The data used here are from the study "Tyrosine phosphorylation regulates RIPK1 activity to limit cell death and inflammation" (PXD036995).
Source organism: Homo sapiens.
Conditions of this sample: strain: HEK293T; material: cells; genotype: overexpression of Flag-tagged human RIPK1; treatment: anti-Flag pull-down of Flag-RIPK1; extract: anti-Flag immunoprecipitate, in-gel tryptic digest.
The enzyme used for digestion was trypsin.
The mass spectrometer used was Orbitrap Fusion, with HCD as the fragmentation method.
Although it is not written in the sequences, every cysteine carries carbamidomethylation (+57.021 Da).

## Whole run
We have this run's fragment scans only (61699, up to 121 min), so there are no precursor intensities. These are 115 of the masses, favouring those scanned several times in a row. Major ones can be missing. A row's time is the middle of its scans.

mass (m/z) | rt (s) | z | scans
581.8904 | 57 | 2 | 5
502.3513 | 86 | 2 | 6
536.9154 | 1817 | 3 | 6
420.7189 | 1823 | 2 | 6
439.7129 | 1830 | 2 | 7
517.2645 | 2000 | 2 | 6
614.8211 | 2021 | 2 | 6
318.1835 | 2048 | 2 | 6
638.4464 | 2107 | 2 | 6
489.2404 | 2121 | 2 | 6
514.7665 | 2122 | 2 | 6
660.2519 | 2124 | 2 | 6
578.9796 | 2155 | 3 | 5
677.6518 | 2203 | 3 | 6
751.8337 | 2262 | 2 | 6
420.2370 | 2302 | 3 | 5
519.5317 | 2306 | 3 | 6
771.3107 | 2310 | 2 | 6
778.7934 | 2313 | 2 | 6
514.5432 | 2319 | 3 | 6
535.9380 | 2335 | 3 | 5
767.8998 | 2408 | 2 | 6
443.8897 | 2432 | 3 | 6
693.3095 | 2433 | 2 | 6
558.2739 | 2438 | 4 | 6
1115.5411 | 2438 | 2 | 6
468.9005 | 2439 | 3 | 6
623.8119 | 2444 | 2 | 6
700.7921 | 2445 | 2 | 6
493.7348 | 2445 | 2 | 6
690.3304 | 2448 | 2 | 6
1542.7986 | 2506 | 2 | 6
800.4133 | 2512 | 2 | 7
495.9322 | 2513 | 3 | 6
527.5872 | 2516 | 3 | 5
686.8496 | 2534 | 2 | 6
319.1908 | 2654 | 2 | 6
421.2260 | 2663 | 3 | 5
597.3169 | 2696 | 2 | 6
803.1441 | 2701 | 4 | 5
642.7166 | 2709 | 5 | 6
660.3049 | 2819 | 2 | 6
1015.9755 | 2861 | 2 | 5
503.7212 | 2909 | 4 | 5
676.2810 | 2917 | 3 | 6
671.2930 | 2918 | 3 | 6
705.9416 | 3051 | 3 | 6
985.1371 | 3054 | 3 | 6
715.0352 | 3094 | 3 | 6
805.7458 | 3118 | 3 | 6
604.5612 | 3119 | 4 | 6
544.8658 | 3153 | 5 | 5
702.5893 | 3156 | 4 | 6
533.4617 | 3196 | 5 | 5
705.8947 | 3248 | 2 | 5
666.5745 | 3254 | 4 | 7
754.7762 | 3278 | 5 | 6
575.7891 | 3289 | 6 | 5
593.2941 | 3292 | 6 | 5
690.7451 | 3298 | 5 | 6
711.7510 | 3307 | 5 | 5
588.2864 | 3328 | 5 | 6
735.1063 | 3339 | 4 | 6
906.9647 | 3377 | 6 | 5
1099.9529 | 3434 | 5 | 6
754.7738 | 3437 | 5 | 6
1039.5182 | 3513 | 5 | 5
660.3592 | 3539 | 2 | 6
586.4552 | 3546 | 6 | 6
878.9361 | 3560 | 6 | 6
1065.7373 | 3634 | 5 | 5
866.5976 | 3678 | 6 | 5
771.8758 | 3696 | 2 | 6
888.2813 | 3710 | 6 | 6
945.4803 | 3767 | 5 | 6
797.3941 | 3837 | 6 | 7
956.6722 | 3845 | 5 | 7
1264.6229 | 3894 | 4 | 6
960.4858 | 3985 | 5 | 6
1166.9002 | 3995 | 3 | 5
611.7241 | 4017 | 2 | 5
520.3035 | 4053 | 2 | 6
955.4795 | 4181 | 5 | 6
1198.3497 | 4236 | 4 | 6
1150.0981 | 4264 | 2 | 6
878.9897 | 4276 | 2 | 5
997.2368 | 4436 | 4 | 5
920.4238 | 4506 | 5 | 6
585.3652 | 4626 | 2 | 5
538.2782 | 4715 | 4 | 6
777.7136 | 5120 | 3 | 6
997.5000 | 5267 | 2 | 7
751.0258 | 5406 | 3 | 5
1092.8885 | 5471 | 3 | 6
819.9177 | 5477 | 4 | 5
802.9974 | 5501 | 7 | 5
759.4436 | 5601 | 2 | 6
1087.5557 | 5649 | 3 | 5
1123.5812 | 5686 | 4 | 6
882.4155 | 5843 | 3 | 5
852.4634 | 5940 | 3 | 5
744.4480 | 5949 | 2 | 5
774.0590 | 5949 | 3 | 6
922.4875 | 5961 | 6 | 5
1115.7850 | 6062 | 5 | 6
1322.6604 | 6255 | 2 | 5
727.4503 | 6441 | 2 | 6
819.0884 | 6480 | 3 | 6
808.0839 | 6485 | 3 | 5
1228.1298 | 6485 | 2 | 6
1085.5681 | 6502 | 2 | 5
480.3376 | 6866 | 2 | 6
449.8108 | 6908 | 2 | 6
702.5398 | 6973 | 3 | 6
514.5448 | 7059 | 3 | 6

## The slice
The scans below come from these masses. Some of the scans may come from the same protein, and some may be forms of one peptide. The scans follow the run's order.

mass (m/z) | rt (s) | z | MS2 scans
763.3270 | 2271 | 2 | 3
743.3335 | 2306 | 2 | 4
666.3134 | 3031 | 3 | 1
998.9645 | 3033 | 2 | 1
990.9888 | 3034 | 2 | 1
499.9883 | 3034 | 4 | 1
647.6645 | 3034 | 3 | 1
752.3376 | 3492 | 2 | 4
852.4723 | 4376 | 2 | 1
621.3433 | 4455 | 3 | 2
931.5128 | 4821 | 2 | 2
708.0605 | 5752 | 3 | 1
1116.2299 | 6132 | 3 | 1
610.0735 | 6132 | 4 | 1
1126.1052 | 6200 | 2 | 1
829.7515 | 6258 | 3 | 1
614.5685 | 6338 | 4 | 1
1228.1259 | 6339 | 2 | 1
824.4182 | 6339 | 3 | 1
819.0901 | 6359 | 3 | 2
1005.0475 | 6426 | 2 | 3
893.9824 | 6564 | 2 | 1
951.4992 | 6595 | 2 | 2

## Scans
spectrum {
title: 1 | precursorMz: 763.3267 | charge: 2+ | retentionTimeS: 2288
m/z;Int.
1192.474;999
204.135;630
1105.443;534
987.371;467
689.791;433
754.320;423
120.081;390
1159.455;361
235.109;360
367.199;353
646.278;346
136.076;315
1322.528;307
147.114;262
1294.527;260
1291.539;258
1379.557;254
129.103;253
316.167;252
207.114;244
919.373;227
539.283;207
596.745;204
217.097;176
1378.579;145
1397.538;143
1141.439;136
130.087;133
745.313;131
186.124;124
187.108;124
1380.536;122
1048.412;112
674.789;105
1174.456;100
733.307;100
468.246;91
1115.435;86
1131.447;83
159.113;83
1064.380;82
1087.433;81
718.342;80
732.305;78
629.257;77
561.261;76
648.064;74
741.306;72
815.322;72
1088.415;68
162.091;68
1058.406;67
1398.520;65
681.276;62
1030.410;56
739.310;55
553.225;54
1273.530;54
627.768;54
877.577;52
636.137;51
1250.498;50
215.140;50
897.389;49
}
Possible peptides:
1. FSVSGEGEGDATYGK plus a sodium ion in place of a proton (+21.982 Da), site not determined	90%
Protein: Green fluorescent protein (GFP, P42212, Aequorea victoria)
Marked peaks: 147.114 -> y1, 204.135 -> y2, 367.199 -> y3, 468.246 -> y4, 539.283 -> y5, 897.389 -> y9, 1048.412 -> y10, 1105.443 -> y11, 553.225 -> y11²⁺, 1192.474 -> y12, 596.745 -> y12²⁺, 1291.539 -> y13, 646.278 -> y13²⁺, 1378.579 -> y14, 689.791 -> y14²⁺, 235.109 -> b2, 629.257 -> b6, 815.322 -> b8, 987.371 -> b10, 1058.406 -> b11, 1159.455 -> b12, 1322.528 -> b13, 129.103 -> y1-H2O, 130.087 -> y1-NH3, 186.124 -> y2-H2O, 187.108 -> y2-NH3, 1030.410 -> y10-H2O, 1087.433 -> y11-H2O, 1088.415 -> y11-NH3, 1174.456 -> y12-H2O, 1273.530 -> y13-H2O, 681.276 -> y14-NH3²⁺, 217.097 -> b2-H2O, 316.167 -> b3-H2O, 1141.439 -> b12-H2O, 207.114 -> a2, 1294.527 -> a13, 754.320 -> prec-H2O²⁺, 120.081 -> imm F, 136.076 -> imm Y

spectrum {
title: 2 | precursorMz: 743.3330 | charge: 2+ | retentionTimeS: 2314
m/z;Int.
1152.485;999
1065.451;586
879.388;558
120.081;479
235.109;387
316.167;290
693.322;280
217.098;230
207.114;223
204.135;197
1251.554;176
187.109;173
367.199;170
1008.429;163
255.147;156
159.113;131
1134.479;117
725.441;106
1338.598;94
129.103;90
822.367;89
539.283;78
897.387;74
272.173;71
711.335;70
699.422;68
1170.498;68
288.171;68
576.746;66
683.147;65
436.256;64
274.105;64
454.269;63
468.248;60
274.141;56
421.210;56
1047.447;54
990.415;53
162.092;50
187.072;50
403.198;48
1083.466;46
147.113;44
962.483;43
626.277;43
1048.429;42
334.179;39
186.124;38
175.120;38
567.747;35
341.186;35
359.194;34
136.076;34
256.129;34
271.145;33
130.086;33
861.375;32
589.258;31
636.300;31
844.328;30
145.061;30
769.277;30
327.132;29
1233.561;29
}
Against scan 1, this peptide measures about 39.99 Da lighter. The peaks in common include scan 1's b2, y1, y2, y3, y4 and y5. Moved by the same mass, divided by the ion's charge: scan 1's y10 to 1008.429, y11 to 1065.451, y12 to 1152.485, y12²⁺ to 576.746, y13 to 1251.554.
Possible peptides:
1. FSVSGEGEGD(-18.01)ATYGK	85%
2. FSVSGEGE(-18.01)GDATYGK	5%
Same sequence; the site is what is uncertain.
Protein: Green fluorescent protein (GFP, P42212, Aequorea victoria)
Marked peaks for the leading candidate: 147.113 -> y1, 204.135 -> y2, 367.199 -> y3, 468.248 -> y4, 539.283 -> y5, 636.300 -> y6, 693.322 -> y7, 822.367 -> y8, 879.388 -> y9, 1008.429 -> y10, 1065.451 -> y11, 1152.485 -> y12, 576.746 -> y12²⁺, 1251.554 -> y13, 626.277 -> y13²⁺, 1338.598 -> y14, 235.109 -> b2, 334.179 -> b3, 421.210 -> b4, 129.103 -> y1-H2O, 130.086 -> y1-NH3, 186.124 -> y2-H2O, 187.109 -> y2-NH3, 861.375 -> y9-H2O, 990.415 -> y10-H2O, 1047.447 -> y11-H2O, 1048.429 -> y11-NH3, 1134.479 -> y12-H2O, 217.098 -> b2-H2O, 316.167 -> b3-H2O, 403.198 -> b4-H2O, 589.258 -> b6-H2O, 207.114 -> a2, 145.061 -> internal-SG, 187.072 -> internal-GE, 256.129 -> internal-SVS-H2O, 274.105 -> internal-SGE, 274.141 -> internal-SVS, 327.132 -> internal-GD(-18.01)AT, 120.081 -> imm F, 136.076 -> imm Y

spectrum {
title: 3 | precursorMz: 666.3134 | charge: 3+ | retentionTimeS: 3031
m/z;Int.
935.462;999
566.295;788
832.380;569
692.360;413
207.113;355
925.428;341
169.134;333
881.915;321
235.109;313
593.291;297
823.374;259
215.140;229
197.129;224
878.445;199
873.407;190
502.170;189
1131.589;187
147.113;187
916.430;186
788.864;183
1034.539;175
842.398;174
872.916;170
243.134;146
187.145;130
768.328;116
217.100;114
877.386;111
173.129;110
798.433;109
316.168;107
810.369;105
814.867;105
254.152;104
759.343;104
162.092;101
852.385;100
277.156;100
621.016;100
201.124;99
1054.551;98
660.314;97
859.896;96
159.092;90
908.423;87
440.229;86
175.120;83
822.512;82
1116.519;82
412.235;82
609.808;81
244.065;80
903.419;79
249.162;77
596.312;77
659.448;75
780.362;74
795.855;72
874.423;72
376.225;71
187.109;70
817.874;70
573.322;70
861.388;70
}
Possible peptides:
1. FSVSGEGEGDATYGKLTLK with a calcium ion in place of two protons (+37.947 Da); the site is not settled	40%
2. something unlisted	60%
Protein: Green fluorescent protein (GFP, P42212, Aequorea victoria), if the peptide is right
Marked peaks: 147.113 -> y1, 659.448 -> y6, 822.512 -> y7, 788.864 -> y15²⁺, 832.380 -> y16²⁺, 881.915 -> y17²⁺, 925.428 -> y18²⁺, 235.109 -> b2, 823.374 -> y16-H2O²⁺, 872.916 -> y17-H2O²⁺, 873.407 -> y17-NH3²⁺, 916.430 -> y18-H2O²⁺, 217.100 -> b2-H2O, 316.168 -> b3-H2O, 207.113 -> a2, 660.314 -> prec-H2O³⁺

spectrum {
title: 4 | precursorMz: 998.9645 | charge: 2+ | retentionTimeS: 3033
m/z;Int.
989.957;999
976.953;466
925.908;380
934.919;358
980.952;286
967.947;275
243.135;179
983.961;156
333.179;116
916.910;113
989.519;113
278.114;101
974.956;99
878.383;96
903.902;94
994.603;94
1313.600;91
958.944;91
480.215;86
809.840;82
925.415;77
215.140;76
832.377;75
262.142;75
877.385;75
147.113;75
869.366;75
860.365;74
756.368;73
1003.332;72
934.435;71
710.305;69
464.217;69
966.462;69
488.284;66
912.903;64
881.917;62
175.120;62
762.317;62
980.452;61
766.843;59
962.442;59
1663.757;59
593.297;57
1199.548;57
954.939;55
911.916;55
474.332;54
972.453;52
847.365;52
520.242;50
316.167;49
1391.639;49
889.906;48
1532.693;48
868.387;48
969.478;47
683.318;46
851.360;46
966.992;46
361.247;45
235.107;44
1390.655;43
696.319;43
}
Relative to scan 1, the neutral mass is about 471.28 Da heavier. The peaks in common include that scan's b2 and y1. Shifted by that mass, divided by the ion's charge: scan 1's y12 to 1663.757 (y16 here), y12²⁺ to 832.377 (y16²⁺ here), y13²⁺ to 881.917 (y17²⁺ here), y14²⁺ to 925.415 (y18²⁺ here).
Possible peptides:
1. FSVSGEGEGDATYGKLTLK and a calcium ion in place of two protons (+37.947 Da), position not fixed by the fragments	90%
Protein: Green fluorescent protein (GFP, P42212, Aequorea victoria)
Marked peaks: 147.113 -> y1, 361.247 -> y3, 474.332 -> y4, 994.603 -> y9, 1390.655 -> y13, 1663.757 -> y16, 832.377 -> y16²⁺, 881.917 -> y17²⁺, 925.415 -> y18²⁺, 235.107 -> b2, 1003.332 -> b10, 869.366 -> b17²⁺, 925.908 -> b18²⁺, 316.167 -> b3-H2O, 809.840 -> b16-H2O²⁺, 860.365 -> b17-H2O²⁺, 916.910 -> b18-H2O²⁺, 989.957 -> prec-H2O²⁺

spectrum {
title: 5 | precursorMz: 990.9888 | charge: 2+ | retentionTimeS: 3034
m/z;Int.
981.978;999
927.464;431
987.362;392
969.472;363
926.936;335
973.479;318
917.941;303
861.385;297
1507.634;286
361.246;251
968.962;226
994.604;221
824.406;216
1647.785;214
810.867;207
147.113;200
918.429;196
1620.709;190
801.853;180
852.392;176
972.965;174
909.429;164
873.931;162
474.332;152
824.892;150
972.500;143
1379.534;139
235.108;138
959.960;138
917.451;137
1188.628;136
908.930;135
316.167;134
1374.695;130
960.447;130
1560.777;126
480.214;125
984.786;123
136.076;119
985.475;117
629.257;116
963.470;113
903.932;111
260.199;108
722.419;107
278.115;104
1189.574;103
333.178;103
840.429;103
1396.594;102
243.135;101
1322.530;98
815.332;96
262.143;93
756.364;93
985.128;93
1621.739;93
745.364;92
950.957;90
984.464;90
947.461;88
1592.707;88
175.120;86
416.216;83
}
Compared with scan 1, this peptide measures about 455.32 Da heavier. Recurring here: scan 1's b2, b6, b8, b10, b13 and y1. Shifted by that mass, divided by the ion's charge: that scan's y5 to 994.604 (y9 here), y11 to 1560.777 (y15 here), y12 to 1647.785 (y16 here), y12²⁺ to 824.406 (y16²⁺ here), y13²⁺ to 873.931 (y17²⁺ here).
Possible peptides:
1. FSVSGEGEGDATYGKLTLK + a sodium ion in place of a proton (+21.982 Da) (site open)	90%
Protein: Green fluorescent protein (GFP, P42212, Aequorea victoria)
Marked peaks: 147.113 -> y1, 260.199 -> y2, 361.246 -> y3, 474.332 -> y4, 994.604 -> y9, 1560.777 -> y15, 1647.785 -> y16, 824.406 -> y16²⁺, 873.931 -> y17²⁺, 917.451 -> y18²⁺, 235.108 -> b2, 629.257 -> b6, 815.332 -> b8, 987.362 -> b10, 1322.530 -> b13, 1379.534 -> b14, 1507.634 -> b15, 1620.709 -> b16, 810.867 -> b16²⁺, 861.385 -> b17²⁺, 917.941 -> b18²⁺, 316.167 -> b3-H2O, 801.853 -> b16-H2O²⁺, 852.392 -> b17-H2O²⁺, 908.930 -> b18-H2O²⁺, 909.429 -> b18-NH3²⁺, 981.978 -> prec-H2O²⁺, 136.076 -> imm Y

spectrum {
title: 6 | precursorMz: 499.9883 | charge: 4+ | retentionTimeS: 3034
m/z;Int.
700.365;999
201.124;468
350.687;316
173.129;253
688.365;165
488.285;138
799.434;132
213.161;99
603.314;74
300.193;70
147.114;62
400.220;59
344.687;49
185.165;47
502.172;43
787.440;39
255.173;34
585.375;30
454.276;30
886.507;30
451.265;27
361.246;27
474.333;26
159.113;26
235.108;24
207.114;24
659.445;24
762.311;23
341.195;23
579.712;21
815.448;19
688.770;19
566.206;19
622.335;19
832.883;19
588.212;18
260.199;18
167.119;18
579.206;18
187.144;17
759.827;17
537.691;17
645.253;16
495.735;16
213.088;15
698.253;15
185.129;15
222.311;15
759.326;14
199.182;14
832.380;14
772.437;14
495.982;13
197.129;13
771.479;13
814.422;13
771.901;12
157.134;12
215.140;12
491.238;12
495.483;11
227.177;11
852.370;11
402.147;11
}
Possible peptides:
1. FSVSGEGEGDATYGKLTLK + a calcium ion in place of two protons (+37.947 Da) (site open)	40%
2. something unlisted	60%
Protein: Green fluorescent protein (GFP, P42212, Aequorea victoria), if the peptide is right
Marked peaks: 147.114 -> y1, 260.199 -> y2, 361.246 -> y3, 474.333 -> y4, 659.445 -> y6, 832.380 -> y16²⁺, 235.108 -> b2, 762.311 -> b15²⁺, 207.114 -> a2, 495.483 -> prec-H2O⁴⁺, 495.735 -> prec-NH3⁴⁺, 495.982 -> prec-NH3⁴⁺ 13C, 832.883 -> y16²⁺ 13C

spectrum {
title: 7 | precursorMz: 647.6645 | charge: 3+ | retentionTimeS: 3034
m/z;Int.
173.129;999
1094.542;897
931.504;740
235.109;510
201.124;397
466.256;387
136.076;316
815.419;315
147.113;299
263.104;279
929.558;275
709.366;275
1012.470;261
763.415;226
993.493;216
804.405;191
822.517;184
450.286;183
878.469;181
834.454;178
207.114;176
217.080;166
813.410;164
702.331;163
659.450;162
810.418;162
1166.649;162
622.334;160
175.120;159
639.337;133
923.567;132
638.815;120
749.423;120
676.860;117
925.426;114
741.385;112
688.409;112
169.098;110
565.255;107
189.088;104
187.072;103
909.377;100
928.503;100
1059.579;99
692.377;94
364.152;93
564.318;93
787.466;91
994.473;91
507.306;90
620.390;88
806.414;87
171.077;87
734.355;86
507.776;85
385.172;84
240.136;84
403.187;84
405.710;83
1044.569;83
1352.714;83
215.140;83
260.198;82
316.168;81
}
Relative to scan 2, the neutral mass is about 455.32 Da heavier. Shared peaks include that scan's b2 and y1. Shifted by that mass, divided by the ion's charge: scan 2's y2 to 659.450 (y6 here), y3 to 822.517 (y7 here), y4 to 923.567 (y8 here), y12²⁺ to 804.405 (y16²⁺ here).
Possible peptides:
1. FSVS(-18.01)GEGEGDATYGKLTLK	75%
2. FSVSGE(-18.01)GEGDATYGKLTLK	10%
3. something unlisted	15%
Same sequence; the site is what is uncertain.
Protein: Green fluorescent protein (GFP, P42212, Aequorea victoria)
Marked peaks for the leading candidate: 147.113 -> y1, 260.198 -> y2, 659.450 -> y6, 822.517 -> y7, 923.567 -> y8, 1166.649 -> y11, 1352.714 -> y13, 676.860 -> y13²⁺, 741.385 -> y14²⁺, 804.405 -> y16²⁺, 235.109 -> b2, 639.337 -> y12-H2O²⁺, 316.168 -> b3-H2O, 207.114 -> a2, 136.076 -> imm Y

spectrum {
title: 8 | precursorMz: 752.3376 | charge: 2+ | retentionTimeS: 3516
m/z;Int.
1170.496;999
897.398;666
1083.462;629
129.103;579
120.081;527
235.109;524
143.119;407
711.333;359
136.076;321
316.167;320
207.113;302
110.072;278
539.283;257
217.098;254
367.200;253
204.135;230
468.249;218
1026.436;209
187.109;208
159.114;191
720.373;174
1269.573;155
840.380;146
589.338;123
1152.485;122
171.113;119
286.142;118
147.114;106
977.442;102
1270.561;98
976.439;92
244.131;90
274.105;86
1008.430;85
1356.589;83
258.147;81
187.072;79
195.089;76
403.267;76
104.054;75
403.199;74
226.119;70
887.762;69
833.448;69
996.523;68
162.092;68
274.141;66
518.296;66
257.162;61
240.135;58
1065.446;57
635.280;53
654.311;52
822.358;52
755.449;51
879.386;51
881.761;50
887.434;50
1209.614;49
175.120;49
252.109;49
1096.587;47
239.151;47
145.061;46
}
Compared with scan 2, this peptide measures about 18.01 Da heavier. Recurring here: scan 2's b2, y1, y2, y3, y4 and y5. Moved by the same mass: that scan's y6 to 654.311, y7 to 711.333, y8 to 840.380, y9 to 897.398, y10 to 1026.436.
Possible peptides:
1. FSVSGEGEGDATYGK	99%
Protein: Green fluorescent protein (GFP, P42212, Aequorea victoria)
Marked peaks: 147.114 -> y1, 204.135 -> y2, 367.200 -> y3, 468.249 -> y4, 539.283 -> y5, 654.311 -> y6, 711.333 -> y7, 840.380 -> y8, 897.398 -> y9, 1026.436 -> y10, 1083.462 -> y11, 1170.496 -> y12, 1269.573 -> y13, 635.280 -> y13²⁺, 1356.589 -> y14, 235.109 -> b2, 129.103 -> y1-H2O, 187.109 -> y2-NH3, 822.358 -> y8-H2O, 879.386 -> y9-H2O, 1008.430 -> y10-H2O, 1065.446 -> y11-H2O, 1152.485 -> y12-H2O, 217.098 -> b2-H2O, 316.167 -> b3-H2O, 403.199 -> b4-H2O, 207.113 -> a2, 145.061 -> internal-SG, 187.072 -> internal-GE, 226.119 -> internal-VSG-H2O, 244.131 -> internal-VSG, 274.105 -> internal-SGE, 274.141 -> internal-SVS, 120.081 -> imm F, 136.076 -> imm Y

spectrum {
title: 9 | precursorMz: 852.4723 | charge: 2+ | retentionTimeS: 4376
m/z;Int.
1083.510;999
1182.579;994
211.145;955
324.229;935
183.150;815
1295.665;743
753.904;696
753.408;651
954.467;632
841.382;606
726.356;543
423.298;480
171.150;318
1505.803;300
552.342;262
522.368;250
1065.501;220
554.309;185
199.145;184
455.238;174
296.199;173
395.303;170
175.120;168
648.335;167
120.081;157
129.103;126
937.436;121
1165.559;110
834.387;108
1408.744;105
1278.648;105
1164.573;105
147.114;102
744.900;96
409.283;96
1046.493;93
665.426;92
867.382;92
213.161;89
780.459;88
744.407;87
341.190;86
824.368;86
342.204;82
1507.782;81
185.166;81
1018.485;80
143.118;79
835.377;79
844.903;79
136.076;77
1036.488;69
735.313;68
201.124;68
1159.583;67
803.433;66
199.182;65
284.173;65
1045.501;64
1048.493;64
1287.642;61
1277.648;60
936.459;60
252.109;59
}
Possible peptides:
1. VVPILVELDGDVNGHK	99%
Protein: Green fluorescent protein (GFP, P42212, Aequorea victoria)
Marked peaks: 147.114 -> y1, 284.173 -> y2, 341.190 -> y3, 455.238 -> y4, 554.309 -> y5, 726.356 -> y7, 841.382 -> y8, 954.467 -> y9, 1083.510 -> y10, 1182.579 -> y11, 1295.665 -> y12, 648.335 -> y12²⁺, 1408.744 -> y13, 1505.803 -> y14, 753.408 -> y14²⁺, 199.145 -> b2, 296.199 -> b3, 409.283 -> b4, 522.368 -> b5, 129.103 -> y1-H2O, 936.459 -> y9-H2O, 937.436 -> y9-NH3, 1065.501 -> y10-H2O, 1164.573 -> y11-H2O, 1165.559 -> y11-NH3, 1277.648 -> y12-H2O, 1278.648 -> y12-NH3, 171.150 -> a2, 183.150 -> internal-PI-CO, 185.166 -> internal-LV-CO, 211.145 -> internal-PI, 213.161 -> internal-LV, 324.229 -> internal-PIL, 342.204 -> internal-LVE, 423.298 -> internal-VPIL, 552.342 -> internal-PILVE, 665.426 -> internal-PILVEL, 753.904 -> y14²⁺ 13C

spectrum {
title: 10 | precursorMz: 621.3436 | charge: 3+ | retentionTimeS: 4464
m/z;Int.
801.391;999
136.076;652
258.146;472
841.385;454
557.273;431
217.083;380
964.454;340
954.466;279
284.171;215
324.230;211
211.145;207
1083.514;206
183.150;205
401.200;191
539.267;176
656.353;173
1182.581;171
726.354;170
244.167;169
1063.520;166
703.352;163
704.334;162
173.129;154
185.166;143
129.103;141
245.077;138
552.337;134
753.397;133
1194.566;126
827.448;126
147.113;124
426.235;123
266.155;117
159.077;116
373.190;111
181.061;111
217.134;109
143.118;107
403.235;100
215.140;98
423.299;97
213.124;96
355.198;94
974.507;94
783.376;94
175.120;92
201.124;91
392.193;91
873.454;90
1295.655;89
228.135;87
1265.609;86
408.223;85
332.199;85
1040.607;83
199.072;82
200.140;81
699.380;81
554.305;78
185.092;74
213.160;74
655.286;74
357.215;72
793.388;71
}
Against scan 9, this peptide measures about 158.08 Da heavier. Recurring here: scan 9's y5, y7, y8, y9, y10, y11, y12 and y14²⁺. Moved by the same mass: scan 9's b2 to 357.215 (b4 here).
Possible peptides:
1. TGVVPILVELDGDVNGHK	99%
Protein: Green fluorescent protein (GFP, P42212, Aequorea victoria)
Marked peaks: 147.113 -> y1, 284.171 -> y2, 554.305 -> y5, 726.354 -> y7, 841.385 -> y8, 954.466 -> y9, 1083.514 -> y10, 1182.581 -> y11, 1295.655 -> y12, 753.397 -> y14²⁺, 159.077 -> b2, 258.146 -> b3, 357.215 -> b4, 129.103 -> y1-H2O, 324.230 -> internal-PIL, 423.299 -> internal-VPIL, 552.337 -> internal-PILVE

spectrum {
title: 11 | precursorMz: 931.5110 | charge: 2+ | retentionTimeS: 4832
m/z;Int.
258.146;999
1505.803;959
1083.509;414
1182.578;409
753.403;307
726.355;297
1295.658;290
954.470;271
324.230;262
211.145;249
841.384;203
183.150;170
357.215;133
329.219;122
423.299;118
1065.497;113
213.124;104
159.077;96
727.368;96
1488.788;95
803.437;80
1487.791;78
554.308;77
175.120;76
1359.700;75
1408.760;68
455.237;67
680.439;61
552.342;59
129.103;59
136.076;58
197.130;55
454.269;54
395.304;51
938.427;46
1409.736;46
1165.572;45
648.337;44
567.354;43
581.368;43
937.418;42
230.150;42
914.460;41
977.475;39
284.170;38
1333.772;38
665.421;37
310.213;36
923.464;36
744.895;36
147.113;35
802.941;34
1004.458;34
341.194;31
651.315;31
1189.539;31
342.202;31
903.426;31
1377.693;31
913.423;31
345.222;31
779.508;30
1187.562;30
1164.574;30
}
Same neutral mass as scan 10, at another charge, but 6 min later. Shared peaks include that scan's y5, y7, y8, y9, y10, y11, y12 and y14²⁺.
Possible peptides:
1. TGVVPILVELDGDVNGHK	99%
Protein: Green fluorescent protein (GFP, P42212, Aequorea victoria)
Marked peaks: 147.113 -> y1, 284.170 -> y2, 341.194 -> y3, 455.237 -> y4, 554.308 -> y5, 726.355 -> y7, 841.384 -> y8, 954.470 -> y9, 1083.509 -> y10, 1182.578 -> y11, 1295.658 -> y12, 648.337 -> y12²⁺, 1408.760 -> y13, 1505.803 -> y14, 753.403 -> y14²⁺, 802.941 -> y15²⁺, 159.077 -> b2, 258.146 -> b3, 357.215 -> b4, 454.269 -> b5, 567.354 -> b6, 680.439 -> b7, 779.508 -> b8, 129.103 -> y1-H2O, 1065.497 -> y10-H2O, 1164.574 -> y11-H2O, 1487.791 -> y14-H2O, 1488.788 -> y14-NH3, 744.895 -> y14-NH3²⁺, 230.150 -> a3, 329.219 -> a4, 183.150 -> internal-PI-CO, 197.130 -> internal-VP, 211.145 -> internal-PI, 310.213 -> internal-VPI, 324.230 -> internal-PIL, 342.202 -> internal-LVE, 423.299 -> internal-VPIL, 552.342 -> internal-PILVE

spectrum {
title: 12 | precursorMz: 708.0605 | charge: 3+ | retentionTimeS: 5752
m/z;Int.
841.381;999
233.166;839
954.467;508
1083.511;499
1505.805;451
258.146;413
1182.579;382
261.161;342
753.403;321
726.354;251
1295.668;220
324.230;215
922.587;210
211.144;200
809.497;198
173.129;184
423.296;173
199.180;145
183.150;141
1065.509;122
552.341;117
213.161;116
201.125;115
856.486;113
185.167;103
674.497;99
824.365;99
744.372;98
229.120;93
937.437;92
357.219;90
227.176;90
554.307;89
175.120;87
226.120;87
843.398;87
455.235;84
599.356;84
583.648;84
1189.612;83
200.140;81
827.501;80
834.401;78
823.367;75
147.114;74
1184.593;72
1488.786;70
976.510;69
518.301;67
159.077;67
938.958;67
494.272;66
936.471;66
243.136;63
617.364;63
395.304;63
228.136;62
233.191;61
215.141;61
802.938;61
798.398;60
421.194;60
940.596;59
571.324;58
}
Relative to scan 10, this peptide measures about 260.15 Da heavier. The peaks in common include scan 10's y5, y7, y8, y9, y10, y11, y12 and y14²⁺. Shifted by that mass: that scan's b3 to 518.301 (b5 here), b4 to 617.364 (b6 here).
Possible peptides:
1. LFTGVVPILVELDGDVNGHK	99%
Protein: Green fluorescent protein (GFP, P42212, Aequorea victoria)
Marked peaks: 147.114 -> y1, 455.235 -> y4, 554.307 -> y5, 726.354 -> y7, 841.381 -> y8, 421.194 -> y8²⁺, 954.467 -> y9, 1083.511 -> y10, 1182.579 -> y11, 1295.668 -> y12, 1505.805 -> y14, 753.403 -> y14²⁺, 802.938 -> y15²⁺, 261.161 -> b2, 518.301 -> b5, 617.364 -> b6, 827.501 -> b8, 940.596 -> b9, 823.367 -> y8-H2O, 824.365 -> y8-NH3, 937.437 -> y9-NH3, 1065.509 -> y10-H2O, 1488.786 -> y14-NH3, 599.356 -> b6-H2O, 809.497 -> b8-H2O, 922.587 -> b9-H2O, 233.166 -> a2, 159.077 -> internal-TG, 183.150 -> internal-PI-CO, 185.167 -> internal-LV-CO, 199.180 -> internal-IL-CO, 201.125 -> internal-VE-CO, 211.144 -> internal-PI, 213.161 -> internal-LV, 215.141 -> internal-EL-CO, 227.176 -> internal-IL, 229.120 -> internal-VE, 243.136 -> internal-EL, 258.146 -> internal-TGV, 324.230 -> internal-PIL, 423.296 -> internal-VPIL, 552.341 -> internal-PILVE

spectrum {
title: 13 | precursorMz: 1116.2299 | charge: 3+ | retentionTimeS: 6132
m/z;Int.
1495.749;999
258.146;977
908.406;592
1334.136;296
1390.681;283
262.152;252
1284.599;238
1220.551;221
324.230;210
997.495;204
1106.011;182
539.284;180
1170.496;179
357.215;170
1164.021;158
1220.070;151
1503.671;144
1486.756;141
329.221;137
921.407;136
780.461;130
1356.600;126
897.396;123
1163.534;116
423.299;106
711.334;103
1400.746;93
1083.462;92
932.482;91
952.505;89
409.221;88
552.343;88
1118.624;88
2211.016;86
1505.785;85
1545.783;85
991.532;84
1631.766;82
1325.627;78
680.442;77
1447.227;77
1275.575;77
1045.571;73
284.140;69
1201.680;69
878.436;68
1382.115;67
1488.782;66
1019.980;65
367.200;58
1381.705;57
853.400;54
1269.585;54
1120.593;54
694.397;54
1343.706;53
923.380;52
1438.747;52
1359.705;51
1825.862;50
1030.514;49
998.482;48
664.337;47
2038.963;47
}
Relative to scan 10, this peptide measures about 1484.66 Da heavier. Shared peaks include that scan's b3 and b4. Moved by the same mass, divided by the ion's charge: that scan's y1 to 1631.766 (y16 here), y5 to 2038.963 (y20 here), y7 to 2211.016 (y22 here), y14²⁺ to 1495.749 (y29²⁺ here).
Possible peptides:
1. TGVVPILVELDGDVNGHKFSVSGEGEGDATYGK	99%
Protein: Green fluorescent protein (GFP, P42212, Aequorea victoria)
Marked peaks: 367.200 -> y3, 539.284 -> y5, 711.334 -> y7, 897.396 -> y9, 1083.462 -> y11, 1170.496 -> y12, 1269.585 -> y13, 1356.600 -> y14, 1503.671 -> y15, 1631.766 -> y16, 1825.862 -> y18, 2038.963 -> y20, 1019.980 -> y20²⁺, 2211.016 -> y22, 1106.011 -> y22²⁺, 1163.534 -> y23²⁺, 1220.070 -> y24²⁺, 1284.599 -> y25²⁺, 1334.136 -> y26²⁺, 1390.681 -> y27²⁺, 1447.227 -> y28²⁺, 1495.749 -> y29²⁺, 1030.514 -> y30³⁺, 258.146 -> b3, 357.215 -> b4, 680.442 -> b7, 1275.575 -> y25-H2O²⁺, 1325.627 -> y26-NH3²⁺, 1486.756 -> y29-H2O²⁺, 329.221 -> a4, 324.230 -> internal-PIL, 423.299 -> internal-VPIL, 552.343 -> internal-PILVE

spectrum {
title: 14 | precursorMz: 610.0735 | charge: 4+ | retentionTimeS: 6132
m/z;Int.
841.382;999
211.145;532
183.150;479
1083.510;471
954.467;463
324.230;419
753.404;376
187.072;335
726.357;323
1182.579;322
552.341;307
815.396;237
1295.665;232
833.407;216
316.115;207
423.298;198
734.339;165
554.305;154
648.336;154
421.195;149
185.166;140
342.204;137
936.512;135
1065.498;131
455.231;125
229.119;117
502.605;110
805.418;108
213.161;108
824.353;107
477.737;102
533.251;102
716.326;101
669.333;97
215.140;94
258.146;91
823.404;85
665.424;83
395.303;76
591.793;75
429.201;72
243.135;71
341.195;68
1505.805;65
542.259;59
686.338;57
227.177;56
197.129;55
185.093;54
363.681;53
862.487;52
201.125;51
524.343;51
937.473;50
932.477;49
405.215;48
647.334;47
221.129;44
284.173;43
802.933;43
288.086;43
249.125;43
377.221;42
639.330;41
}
Against scan 12, this peptide measures about 315.11 Da heavier. The peaks in common include that scan's y8²⁺, y9, y10, y11, y12, y14, y14²⁺ and y15²⁺. Moved by the same mass: scan 12's b5 to 833.407 (b8 here), b6 to 932.477 (b9 here).
Possible peptides:
1. GEELFTGVVPILVELDGDVNGHK	99%
Protein: Green fluorescent protein (GFP, P42212, Aequorea victoria)
Marked peaks: 284.173 -> y2, 341.195 -> y3, 554.305 -> y5, 669.333 -> y6, 726.357 -> y7, 363.681 -> y7²⁺, 841.382 -> y8, 421.195 -> y8²⁺, 954.467 -> y9, 477.737 -> y9²⁺, 1083.510 -> y10, 542.259 -> y10²⁺, 1182.579 -> y11, 591.793 -> y11²⁺, 1295.665 -> y12, 648.336 -> y12²⁺, 1505.805 -> y14, 753.404 -> y14²⁺, 502.605 -> y14³⁺, 802.933 -> y15²⁺, 187.072 -> b2, 316.115 -> b3, 429.201 -> b4, 734.339 -> b7, 833.407 -> b8, 932.477 -> b9, 824.353 -> y8-NH3, 1065.498 -> y10-H2O, 533.251 -> y10-H2O²⁺, 639.330 -> y12-H2O²⁺, 716.326 -> b7-H2O, 815.396 -> b8-H2O, 183.150 -> internal-PI-CO, 185.166 -> internal-LV-CO, 197.129 -> internal-VP, 201.125 -> internal-VE-CO, 211.145 -> internal-PI, 213.161 -> internal-LV, 215.140 -> internal-EL-CO, 221.129 -> internal-FT-CO, 227.177 -> internal-IL, 229.119 -> internal-VE, 243.135 -> internal-EL, 249.125 -> internal-FT, 258.146 -> internal-TGV, 288.086 -> internal-DGD, 324.230 -> internal-PIL, 342.204 -> internal-LVE, 405.215 -> internal-FTGV, 423.298 -> internal-VPIL, 552.341 -> internal-PILVE, 665.424 -> internal-PILVEL

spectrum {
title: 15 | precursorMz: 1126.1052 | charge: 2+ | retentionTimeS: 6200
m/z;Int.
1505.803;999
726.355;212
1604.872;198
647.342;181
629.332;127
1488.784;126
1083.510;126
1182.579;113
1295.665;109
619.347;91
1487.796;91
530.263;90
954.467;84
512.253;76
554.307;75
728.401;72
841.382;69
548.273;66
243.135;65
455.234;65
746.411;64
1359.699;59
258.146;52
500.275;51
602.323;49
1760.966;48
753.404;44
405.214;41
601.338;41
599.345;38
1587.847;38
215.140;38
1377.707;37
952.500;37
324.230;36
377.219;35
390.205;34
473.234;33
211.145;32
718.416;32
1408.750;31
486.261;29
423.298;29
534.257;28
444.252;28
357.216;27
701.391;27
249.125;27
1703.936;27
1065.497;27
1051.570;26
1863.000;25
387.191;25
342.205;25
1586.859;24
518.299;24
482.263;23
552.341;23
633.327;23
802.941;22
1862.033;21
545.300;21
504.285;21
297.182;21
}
Against scan 12, the neutral mass is about 129.04 Da heavier. Recurring here: that scan's y8, y9, y10, y11, y12, y14, y14²⁺ and y15²⁺. Moved by the same mass: scan 12's b2 to 390.205 (b3 here), b5 to 647.342 (b6 here), b6 to 746.411 (b7 here).
Possible peptides:
1. ELFTGVVPILVELDGDVNGHK	99%
Protein: Green fluorescent protein (GFP, P42212, Aequorea victoria)
Marked peaks: 455.234 -> y4, 554.307 -> y5, 726.355 -> y7, 841.382 -> y8, 954.467 -> y9, 1083.510 -> y10, 1182.579 -> y11, 1295.665 -> y12, 1408.750 -> y13, 1505.803 -> y14, 753.404 -> y14²⁺, 1604.872 -> y15, 802.941 -> y15²⁺, 1703.936 -> y16, 1760.966 -> y17, 243.135 -> b2, 390.205 -> b3, 548.273 -> b5, 647.342 -> b6, 746.411 -> b7, 1065.497 -> y10-H2O, 1487.796 -> y14-H2O, 1488.784 -> y14-NH3, 1586.859 -> y15-H2O, 1587.847 -> y15-NH3, 530.263 -> b5-H2O, 629.332 -> b6-H2O, 728.401 -> b7-H2O, 215.140 -> a2, 619.347 -> a6, 718.416 -> a7, 211.145 -> internal-PI, 249.125 -> internal-FT, 258.146 -> internal-TGV, 324.230 -> internal-PIL, 342.205 -> internal-LVE, 357.216 -> internal-TGVV, 405.214 -> internal-FTGV, 423.298 -> internal-VPIL, 552.341 -> internal-PILVE

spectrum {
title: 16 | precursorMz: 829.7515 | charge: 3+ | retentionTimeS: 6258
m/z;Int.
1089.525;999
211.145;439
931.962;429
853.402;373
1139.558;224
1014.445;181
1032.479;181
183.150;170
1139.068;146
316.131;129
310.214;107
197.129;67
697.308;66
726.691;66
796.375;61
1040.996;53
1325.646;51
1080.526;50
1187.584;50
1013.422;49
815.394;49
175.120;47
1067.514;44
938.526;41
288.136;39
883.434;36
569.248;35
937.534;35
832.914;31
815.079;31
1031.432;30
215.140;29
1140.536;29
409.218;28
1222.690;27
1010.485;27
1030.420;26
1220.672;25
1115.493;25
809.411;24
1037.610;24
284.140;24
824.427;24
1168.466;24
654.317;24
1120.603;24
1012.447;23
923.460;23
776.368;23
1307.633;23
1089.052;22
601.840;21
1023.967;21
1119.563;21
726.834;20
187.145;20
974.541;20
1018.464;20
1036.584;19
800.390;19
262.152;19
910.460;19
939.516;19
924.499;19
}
Possible peptides:
1. LPVPW(+31.99)PTLVTTFSYGVQCFSR	90%
Protein: Green fluorescent protein (GFP, P42212, Aequorea victoria)
Marked peaks: 175.120 -> y1, 262.152 -> y2, 409.218 -> y3, 569.248 -> y4, 697.308 -> y5, 796.375 -> y6, 853.402 -> y7, 726.834 -> y12²⁺, 776.368 -> y13²⁺, 832.914 -> y14²⁺, 883.434 -> y15²⁺, 931.962 -> y16²⁺, 1040.996 -> y17²⁺, 1089.525 -> y18²⁺, 1139.068 -> y19²⁺, 1187.584 -> y20²⁺, 211.145 -> b2, 310.214 -> b3, 1032.479 -> y17-NH3²⁺, 1080.526 -> y18-H2O²⁺, 183.150 -> a2, 187.145 -> internal-TL-CO, 197.129 -> internal-PV, 215.140 -> internal-TL, 288.136 -> internal-PW(+31.99)-CO, 316.131 -> internal-PW(+31.99)

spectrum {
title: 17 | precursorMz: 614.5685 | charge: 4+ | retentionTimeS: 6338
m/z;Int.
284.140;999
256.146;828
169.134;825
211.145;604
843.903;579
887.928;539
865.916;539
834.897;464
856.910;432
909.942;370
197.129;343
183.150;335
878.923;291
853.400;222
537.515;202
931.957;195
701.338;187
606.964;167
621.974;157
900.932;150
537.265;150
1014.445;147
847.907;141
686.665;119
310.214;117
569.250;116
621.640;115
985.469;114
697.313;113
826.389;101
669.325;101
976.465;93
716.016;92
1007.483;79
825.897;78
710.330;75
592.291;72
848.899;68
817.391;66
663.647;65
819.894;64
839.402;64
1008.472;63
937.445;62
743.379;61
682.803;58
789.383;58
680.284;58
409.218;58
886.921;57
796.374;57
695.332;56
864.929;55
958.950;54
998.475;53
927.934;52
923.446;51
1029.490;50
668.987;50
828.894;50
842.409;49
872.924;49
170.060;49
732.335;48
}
Against scan 16, this peptide measures about 31.99 Da lighter. Recurring here: that scan's b2, b3, y3, y4, y5, y6, y7 and y16²⁺.
Possible peptides:
1. LPVPWPTLVTTFSYGVQCFSR	90%
Protein: Green fluorescent protein (GFP, P42212, Aequorea victoria)
Marked peaks: 409.218 -> y3, 569.250 -> y4, 697.313 -> y5, 796.374 -> y6, 853.400 -> y7, 931.957 -> y16²⁺, 537.265 -> y18⁴⁺, 211.145 -> b2, 310.214 -> b3, 680.284 -> y5-NH3, 923.446 -> y16-NH3²⁺, 183.150 -> a2, 537.515 -> y18⁴⁺ 13C

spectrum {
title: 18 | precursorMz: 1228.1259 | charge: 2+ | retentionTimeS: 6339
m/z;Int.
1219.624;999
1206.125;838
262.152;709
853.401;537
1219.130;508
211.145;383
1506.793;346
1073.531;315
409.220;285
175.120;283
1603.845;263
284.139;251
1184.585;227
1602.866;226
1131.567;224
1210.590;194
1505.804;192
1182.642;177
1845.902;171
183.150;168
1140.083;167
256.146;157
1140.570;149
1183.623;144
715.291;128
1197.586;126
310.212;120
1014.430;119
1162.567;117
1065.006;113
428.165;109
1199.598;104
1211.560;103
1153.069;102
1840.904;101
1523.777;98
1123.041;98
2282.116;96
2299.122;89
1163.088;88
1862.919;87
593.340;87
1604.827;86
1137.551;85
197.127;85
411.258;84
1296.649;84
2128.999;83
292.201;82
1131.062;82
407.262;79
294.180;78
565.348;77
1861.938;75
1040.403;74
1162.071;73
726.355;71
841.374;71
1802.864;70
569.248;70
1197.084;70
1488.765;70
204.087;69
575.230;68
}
The same neutral mass as scan 17, in a different charge state and at about the same time. The peaks in common include that scan's b2, b3, y3, y4 and y7.
Possible peptides:
1. LPVPWPTLVTTFSYGVQCFSR	90%
Protein: Green fluorescent protein (GFP, P42212, Aequorea victoria)
Marked peaks: 175.120 -> y1, 262.152 -> y2, 409.220 -> y3, 569.248 -> y4, 853.401 -> y7, 1862.919 -> y16, 1073.531 -> y18²⁺, 211.145 -> b2, 310.212 -> b3, 407.262 -> b4, 593.340 -> b5, 1602.866 -> b14, 1845.902 -> y16-NH3, 2128.999 -> y18-NH3, 1065.006 -> y18-NH3²⁺, 1162.567 -> y20-H2O²⁺, 1163.088 -> y20-NH3²⁺, 292.201 -> b3-H2O, 183.150 -> a2, 565.348 -> a5, 1219.130 -> prec-H2O²⁺, 1219.624 -> prec-NH3²⁺, 197.127 -> internal-PV, 256.146 -> internal-PW-CO, 284.139 -> internal-PW, 294.180 -> internal-PVP, 411.258 -> internal-PTLV

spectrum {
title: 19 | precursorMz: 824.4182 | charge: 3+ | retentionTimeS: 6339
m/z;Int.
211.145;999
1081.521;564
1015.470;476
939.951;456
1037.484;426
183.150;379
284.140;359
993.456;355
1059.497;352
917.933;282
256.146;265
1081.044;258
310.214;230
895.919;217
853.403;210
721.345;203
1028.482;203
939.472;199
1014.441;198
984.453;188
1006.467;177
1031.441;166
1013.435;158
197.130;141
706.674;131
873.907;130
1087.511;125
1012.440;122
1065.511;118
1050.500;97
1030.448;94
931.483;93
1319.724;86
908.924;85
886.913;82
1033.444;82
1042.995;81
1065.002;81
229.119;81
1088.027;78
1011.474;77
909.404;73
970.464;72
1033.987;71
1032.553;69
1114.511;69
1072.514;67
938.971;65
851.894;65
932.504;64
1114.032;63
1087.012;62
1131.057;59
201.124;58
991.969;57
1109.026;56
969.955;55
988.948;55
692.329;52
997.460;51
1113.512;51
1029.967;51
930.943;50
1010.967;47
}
Possible peptides: not identified

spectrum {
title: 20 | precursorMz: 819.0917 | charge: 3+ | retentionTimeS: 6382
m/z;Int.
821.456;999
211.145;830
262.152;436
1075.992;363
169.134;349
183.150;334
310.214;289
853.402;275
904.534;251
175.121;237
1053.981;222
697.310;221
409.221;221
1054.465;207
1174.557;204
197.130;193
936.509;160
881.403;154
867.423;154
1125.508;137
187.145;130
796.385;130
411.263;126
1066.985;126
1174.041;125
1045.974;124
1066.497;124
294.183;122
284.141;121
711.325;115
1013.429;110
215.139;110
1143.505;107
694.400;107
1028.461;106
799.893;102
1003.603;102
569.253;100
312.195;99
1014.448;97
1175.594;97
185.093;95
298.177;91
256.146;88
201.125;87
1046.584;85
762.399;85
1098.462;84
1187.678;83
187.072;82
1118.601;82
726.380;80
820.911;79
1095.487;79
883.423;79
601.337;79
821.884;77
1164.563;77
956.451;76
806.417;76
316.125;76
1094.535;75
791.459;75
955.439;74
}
Same neutral mass as scan 17, in a different charge state. Shared peaks include scan 17's b2, b3, y3, y4, y5, y6 and y7.
Possible peptides:
1. LPVPWPTLVTTFSYGVQCFSR	99%
Protein: Green fluorescent protein (GFP, P42212, Aequorea victoria)
Marked peaks: 175.121 -> y1, 262.152 -> y2, 409.221 -> y3, 569.253 -> y4, 697.310 -> y5, 796.385 -> y6, 853.402 -> y7, 211.145 -> b2, 310.214 -> b3, 904.534 -> b8, 1003.603 -> b9, 1187.678 -> b11-H2O, 183.150 -> a2, 294.183 -> internal-PVP, 312.195 -> internal-PTL, 411.263 -> internal-PTLV, 694.400 -> internal-PWPTLV

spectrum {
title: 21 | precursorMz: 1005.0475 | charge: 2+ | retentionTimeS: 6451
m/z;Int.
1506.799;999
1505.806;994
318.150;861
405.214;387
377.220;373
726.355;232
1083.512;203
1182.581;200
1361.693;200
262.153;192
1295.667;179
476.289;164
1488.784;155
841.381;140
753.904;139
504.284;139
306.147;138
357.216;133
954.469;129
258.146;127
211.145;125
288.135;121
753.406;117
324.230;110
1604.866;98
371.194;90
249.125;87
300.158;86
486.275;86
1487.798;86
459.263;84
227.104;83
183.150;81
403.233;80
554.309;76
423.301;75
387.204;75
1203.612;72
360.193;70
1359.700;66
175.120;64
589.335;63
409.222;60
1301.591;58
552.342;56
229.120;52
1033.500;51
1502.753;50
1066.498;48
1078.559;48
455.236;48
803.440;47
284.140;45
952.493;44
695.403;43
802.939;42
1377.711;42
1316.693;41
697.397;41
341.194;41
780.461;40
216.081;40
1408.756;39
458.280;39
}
Relative to scan 12, the neutral mass is about 113.08 Da lighter. Shared peaks include scan 12's y8, y9, y10, y11, y12, y14, y14²⁺ and y15²⁺. Shifted by that mass: that scan's b5 to 405.214 (b4 here), b6 to 504.284 (b5 here).
Possible peptides:
1. FTGVVPILVELDGDVNGHK	99%
Protein: Green fluorescent protein (GFP, P42212, Aequorea victoria)
Marked peaks: 341.194 -> y3, 455.236 -> y4, 554.309 -> y5, 726.355 -> y7, 841.381 -> y8, 954.469 -> y9, 1083.512 -> y10, 1182.581 -> y11, 1295.667 -> y12, 1408.756 -> y13, 1505.806 -> y14, 753.406 -> y14²⁺, 1604.866 -> y15, 802.939 -> y15²⁺, 249.125 -> b2, 306.147 -> b3, 405.214 -> b4, 504.284 -> b5, 1487.798 -> y14-H2O, 1488.784 -> y14-NH3, 288.135 -> b3-H2O, 387.204 -> b4-H2O, 486.275 -> b5-H2O, 377.220 -> a4, 476.289 -> a5, 183.150 -> internal-PI-CO, 211.145 -> internal-PI, 229.120 -> internal-VE, 258.146 -> internal-TGV, 324.230 -> internal-PIL, 357.216 -> internal-TGVV, 423.301 -> internal-VPIL, 552.342 -> internal-PILVE, 753.904 -> y14²⁺ 13C, 803.440 -> y15²⁺ 13C, 1506.799 -> y14 13C

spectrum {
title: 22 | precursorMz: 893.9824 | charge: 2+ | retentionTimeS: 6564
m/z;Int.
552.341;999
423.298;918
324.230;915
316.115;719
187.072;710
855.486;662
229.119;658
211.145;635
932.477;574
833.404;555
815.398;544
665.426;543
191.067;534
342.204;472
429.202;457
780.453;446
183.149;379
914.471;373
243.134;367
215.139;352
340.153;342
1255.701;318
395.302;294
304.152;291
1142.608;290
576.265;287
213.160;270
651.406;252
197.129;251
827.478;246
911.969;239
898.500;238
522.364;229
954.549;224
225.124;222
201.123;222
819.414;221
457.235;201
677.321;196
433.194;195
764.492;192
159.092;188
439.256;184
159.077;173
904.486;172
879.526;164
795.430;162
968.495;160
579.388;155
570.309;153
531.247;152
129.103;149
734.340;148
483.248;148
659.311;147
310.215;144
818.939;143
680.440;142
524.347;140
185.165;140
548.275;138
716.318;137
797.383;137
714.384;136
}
Compared with scan 14, the neutral mass is about 650.31 Da lighter. The peaks in common include that scan's b2, b3, b4, b7, b8 and b9. Shifted by that mass: that scan's y8 to 191.067 (y2 here), y9 to 304.152 (y3 here), y10 to 433.194 (y4 here), y14 to 855.486 (y8 here).
Possible peptides:
1. GEELFTGVVPILVELDG	99%
Protein: Green fluorescent protein (GFP, P42212, Aequorea victoria)
Marked peaks: 191.067 -> y2, 304.152 -> y3, 433.194 -> y4, 855.486 -> y8, 954.549 -> y9, 187.072 -> b2, 316.115 -> b3, 429.202 -> b4, 576.265 -> b5, 677.321 -> b6, 734.340 -> b7, 833.404 -> b8, 932.477 -> b9, 1142.608 -> b11, 1255.701 -> b12, 659.311 -> b6-H2O, 815.398 -> b8-H2O, 914.471 -> b9-H2O, 159.077 -> a2, 548.275 -> a5, 904.486 -> a9, 310.215 -> internal-VPI, 324.230 -> internal-PIL, 342.204 -> internal-LVE, 423.298 -> internal-VPIL, 457.235 -> internal-VELD, 552.341 -> internal-PILVE, 665.426 -> internal-PILVEL

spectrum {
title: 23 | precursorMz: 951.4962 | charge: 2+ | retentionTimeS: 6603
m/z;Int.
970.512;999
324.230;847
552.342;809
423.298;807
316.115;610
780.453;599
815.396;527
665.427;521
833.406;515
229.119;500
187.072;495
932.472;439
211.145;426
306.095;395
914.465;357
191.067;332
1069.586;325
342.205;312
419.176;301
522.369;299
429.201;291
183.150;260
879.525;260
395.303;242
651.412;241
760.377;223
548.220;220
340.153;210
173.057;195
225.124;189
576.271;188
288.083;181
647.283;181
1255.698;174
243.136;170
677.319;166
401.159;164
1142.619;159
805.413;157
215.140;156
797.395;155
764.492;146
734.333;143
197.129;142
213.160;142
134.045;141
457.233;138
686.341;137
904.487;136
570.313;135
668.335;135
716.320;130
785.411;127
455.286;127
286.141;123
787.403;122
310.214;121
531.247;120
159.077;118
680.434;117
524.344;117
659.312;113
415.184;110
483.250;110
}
Compared with scan 22, this peptide measures about 115.03 Da heavier. Shared peaks include scan 22's b4, b5, b6, b7, b8, b9, b11 and b12. Moved by the same mass: that scan's y2 to 306.095 (y3 here), y3 to 419.176 (y4 here), y4 to 548.220 (y5 here), y8 to 970.512 (y9 here), y9 to 1069.586 (y10 here).
Possible peptides:
1. GEELFTGVVPILVELDGD	99%
Protein: Green fluorescent protein (GFP, P42212, Aequorea victoria)
Marked peaks: 134.045 -> y1, 191.067 -> y2, 306.095 -> y3, 419.176 -> y4, 548.220 -> y5, 647.283 -> y6, 760.377 -> y7, 970.512 -> y9, 1069.586 -> y10, 187.072 -> b2, 316.115 -> b3, 429.201 -> b4, 576.271 -> b5, 677.319 -> b6, 734.333 -> b7, 833.406 -> b8, 932.472 -> b9, 1142.619 -> b11, 1255.698 -> b12, 173.057 -> y2-H2O, 288.083 -> y3-H2O, 659.312 -> b6-H2O, 716.320 -> b7-H2O, 815.396 -> b8-H2O, 914.465 -> b9-H2O, 159.077 -> a2, 805.413 -> a8, 904.487 -> a9, 183.150 -> internal-PI-CO, 197.129 -> internal-VP, 211.145 -> internal-PI, 213.160 -> internal-LV, 215.140 -> internal-EL-CO, 225.124 -> internal-EL-H2O, 229.119 -> internal-VE, 243.136 -> internal-EL, 286.141 -> internal-LDG, 310.214 -> internal-VPI, 324.230 -> internal-PIL, 342.205 -> internal-LVE, 415.184 -> internal-ELDG, 423.298 -> internal-VPIL, 455.286 -> internal-ILVE, 457.233 -> internal-VELD, 552.342 -> internal-PILVE, 665.427 -> internal-PILVEL

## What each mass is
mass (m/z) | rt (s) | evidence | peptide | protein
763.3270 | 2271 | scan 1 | FSVSGEGEGDATYGK with a sodium ion in place of a proton (+21.982 Da); the site is not settled | GFP
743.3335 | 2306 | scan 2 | FSVSGEGEGD(-18.01)ATYGK (site uncertain) | GFP
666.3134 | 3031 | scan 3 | FSVSGEGEGDATYGKLTLK and a calcium ion in place of two protons (+37.947 Da), position not fixed by the fragments (only a guess) | GFP, if the peptide is right
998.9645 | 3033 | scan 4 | FSVSGEGEGDATYGKLTLK with a calcium ion in place of two protons (+37.947 Da) (unlocalised) | GFP
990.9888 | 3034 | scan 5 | FSVSGEGEGDATYGKLTLK, carrying a sodium ion in place of a proton (+21.982 Da) at an undetermined site | GFP
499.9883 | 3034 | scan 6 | FSVSGEGEGDATYGKLTLK, carrying a calcium ion in place of two protons (+37.947 Da) at an undetermined site (only a guess) | GFP, if the peptide is right
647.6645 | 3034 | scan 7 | FSVS(-18.01)GEGEGDATYGKLTLK (site uncertain) | GFP
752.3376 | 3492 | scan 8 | FSVSGEGEGDATYGK | GFP
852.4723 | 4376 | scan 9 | VVPILVELDGDVNGHK | GFP
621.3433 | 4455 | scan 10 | TGVVPILVELDGDVNGHK | GFP
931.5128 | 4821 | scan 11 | TGVVPILVELDGDVNGHK | GFP
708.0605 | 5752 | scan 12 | LFTGVVPILVELDGDVNGHK | GFP
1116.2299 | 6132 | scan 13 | TGVVPILVELDGDVNGHKFSVSGEGEGDATYGK | GFP
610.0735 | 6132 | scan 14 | GEELFTGVVPILVELDGDVNGHK | GFP
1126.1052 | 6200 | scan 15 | ELFTGVVPILVELDGDVNGHK | GFP
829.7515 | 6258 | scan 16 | LPVPW(+31.99)PTLVTTFSYGVQCFSR | GFP
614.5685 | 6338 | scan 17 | LPVPWPTLVTTFSYGVQCFSR | GFP
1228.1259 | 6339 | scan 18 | LPVPWPTLVTTFSYGVQCFSR | GFP
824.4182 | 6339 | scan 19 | not assigned | -
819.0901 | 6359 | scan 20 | LPVPWPTLVTTFSYGVQCFSR | GFP
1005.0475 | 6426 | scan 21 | FTGVVPILVELDGDVNGHK | GFP
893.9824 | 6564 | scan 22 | GEELFTGVVPILVELDG | GFP
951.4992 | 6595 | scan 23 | GEELFTGVVPILVELDGD | GFP

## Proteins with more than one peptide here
- Scans 1, 2, 4, 5, 7, 8, 9, 10, 11, 12, 13, 14, 15, 16, 17, 18, 20, 21, 22 and 23: 12 peptides of Green fluorescent protein (GFP, P42212, Aequorea victoria). These scans cover residues 4-45 and 53-73 of its 238 residues. Scans 3 and 6 may belong here too.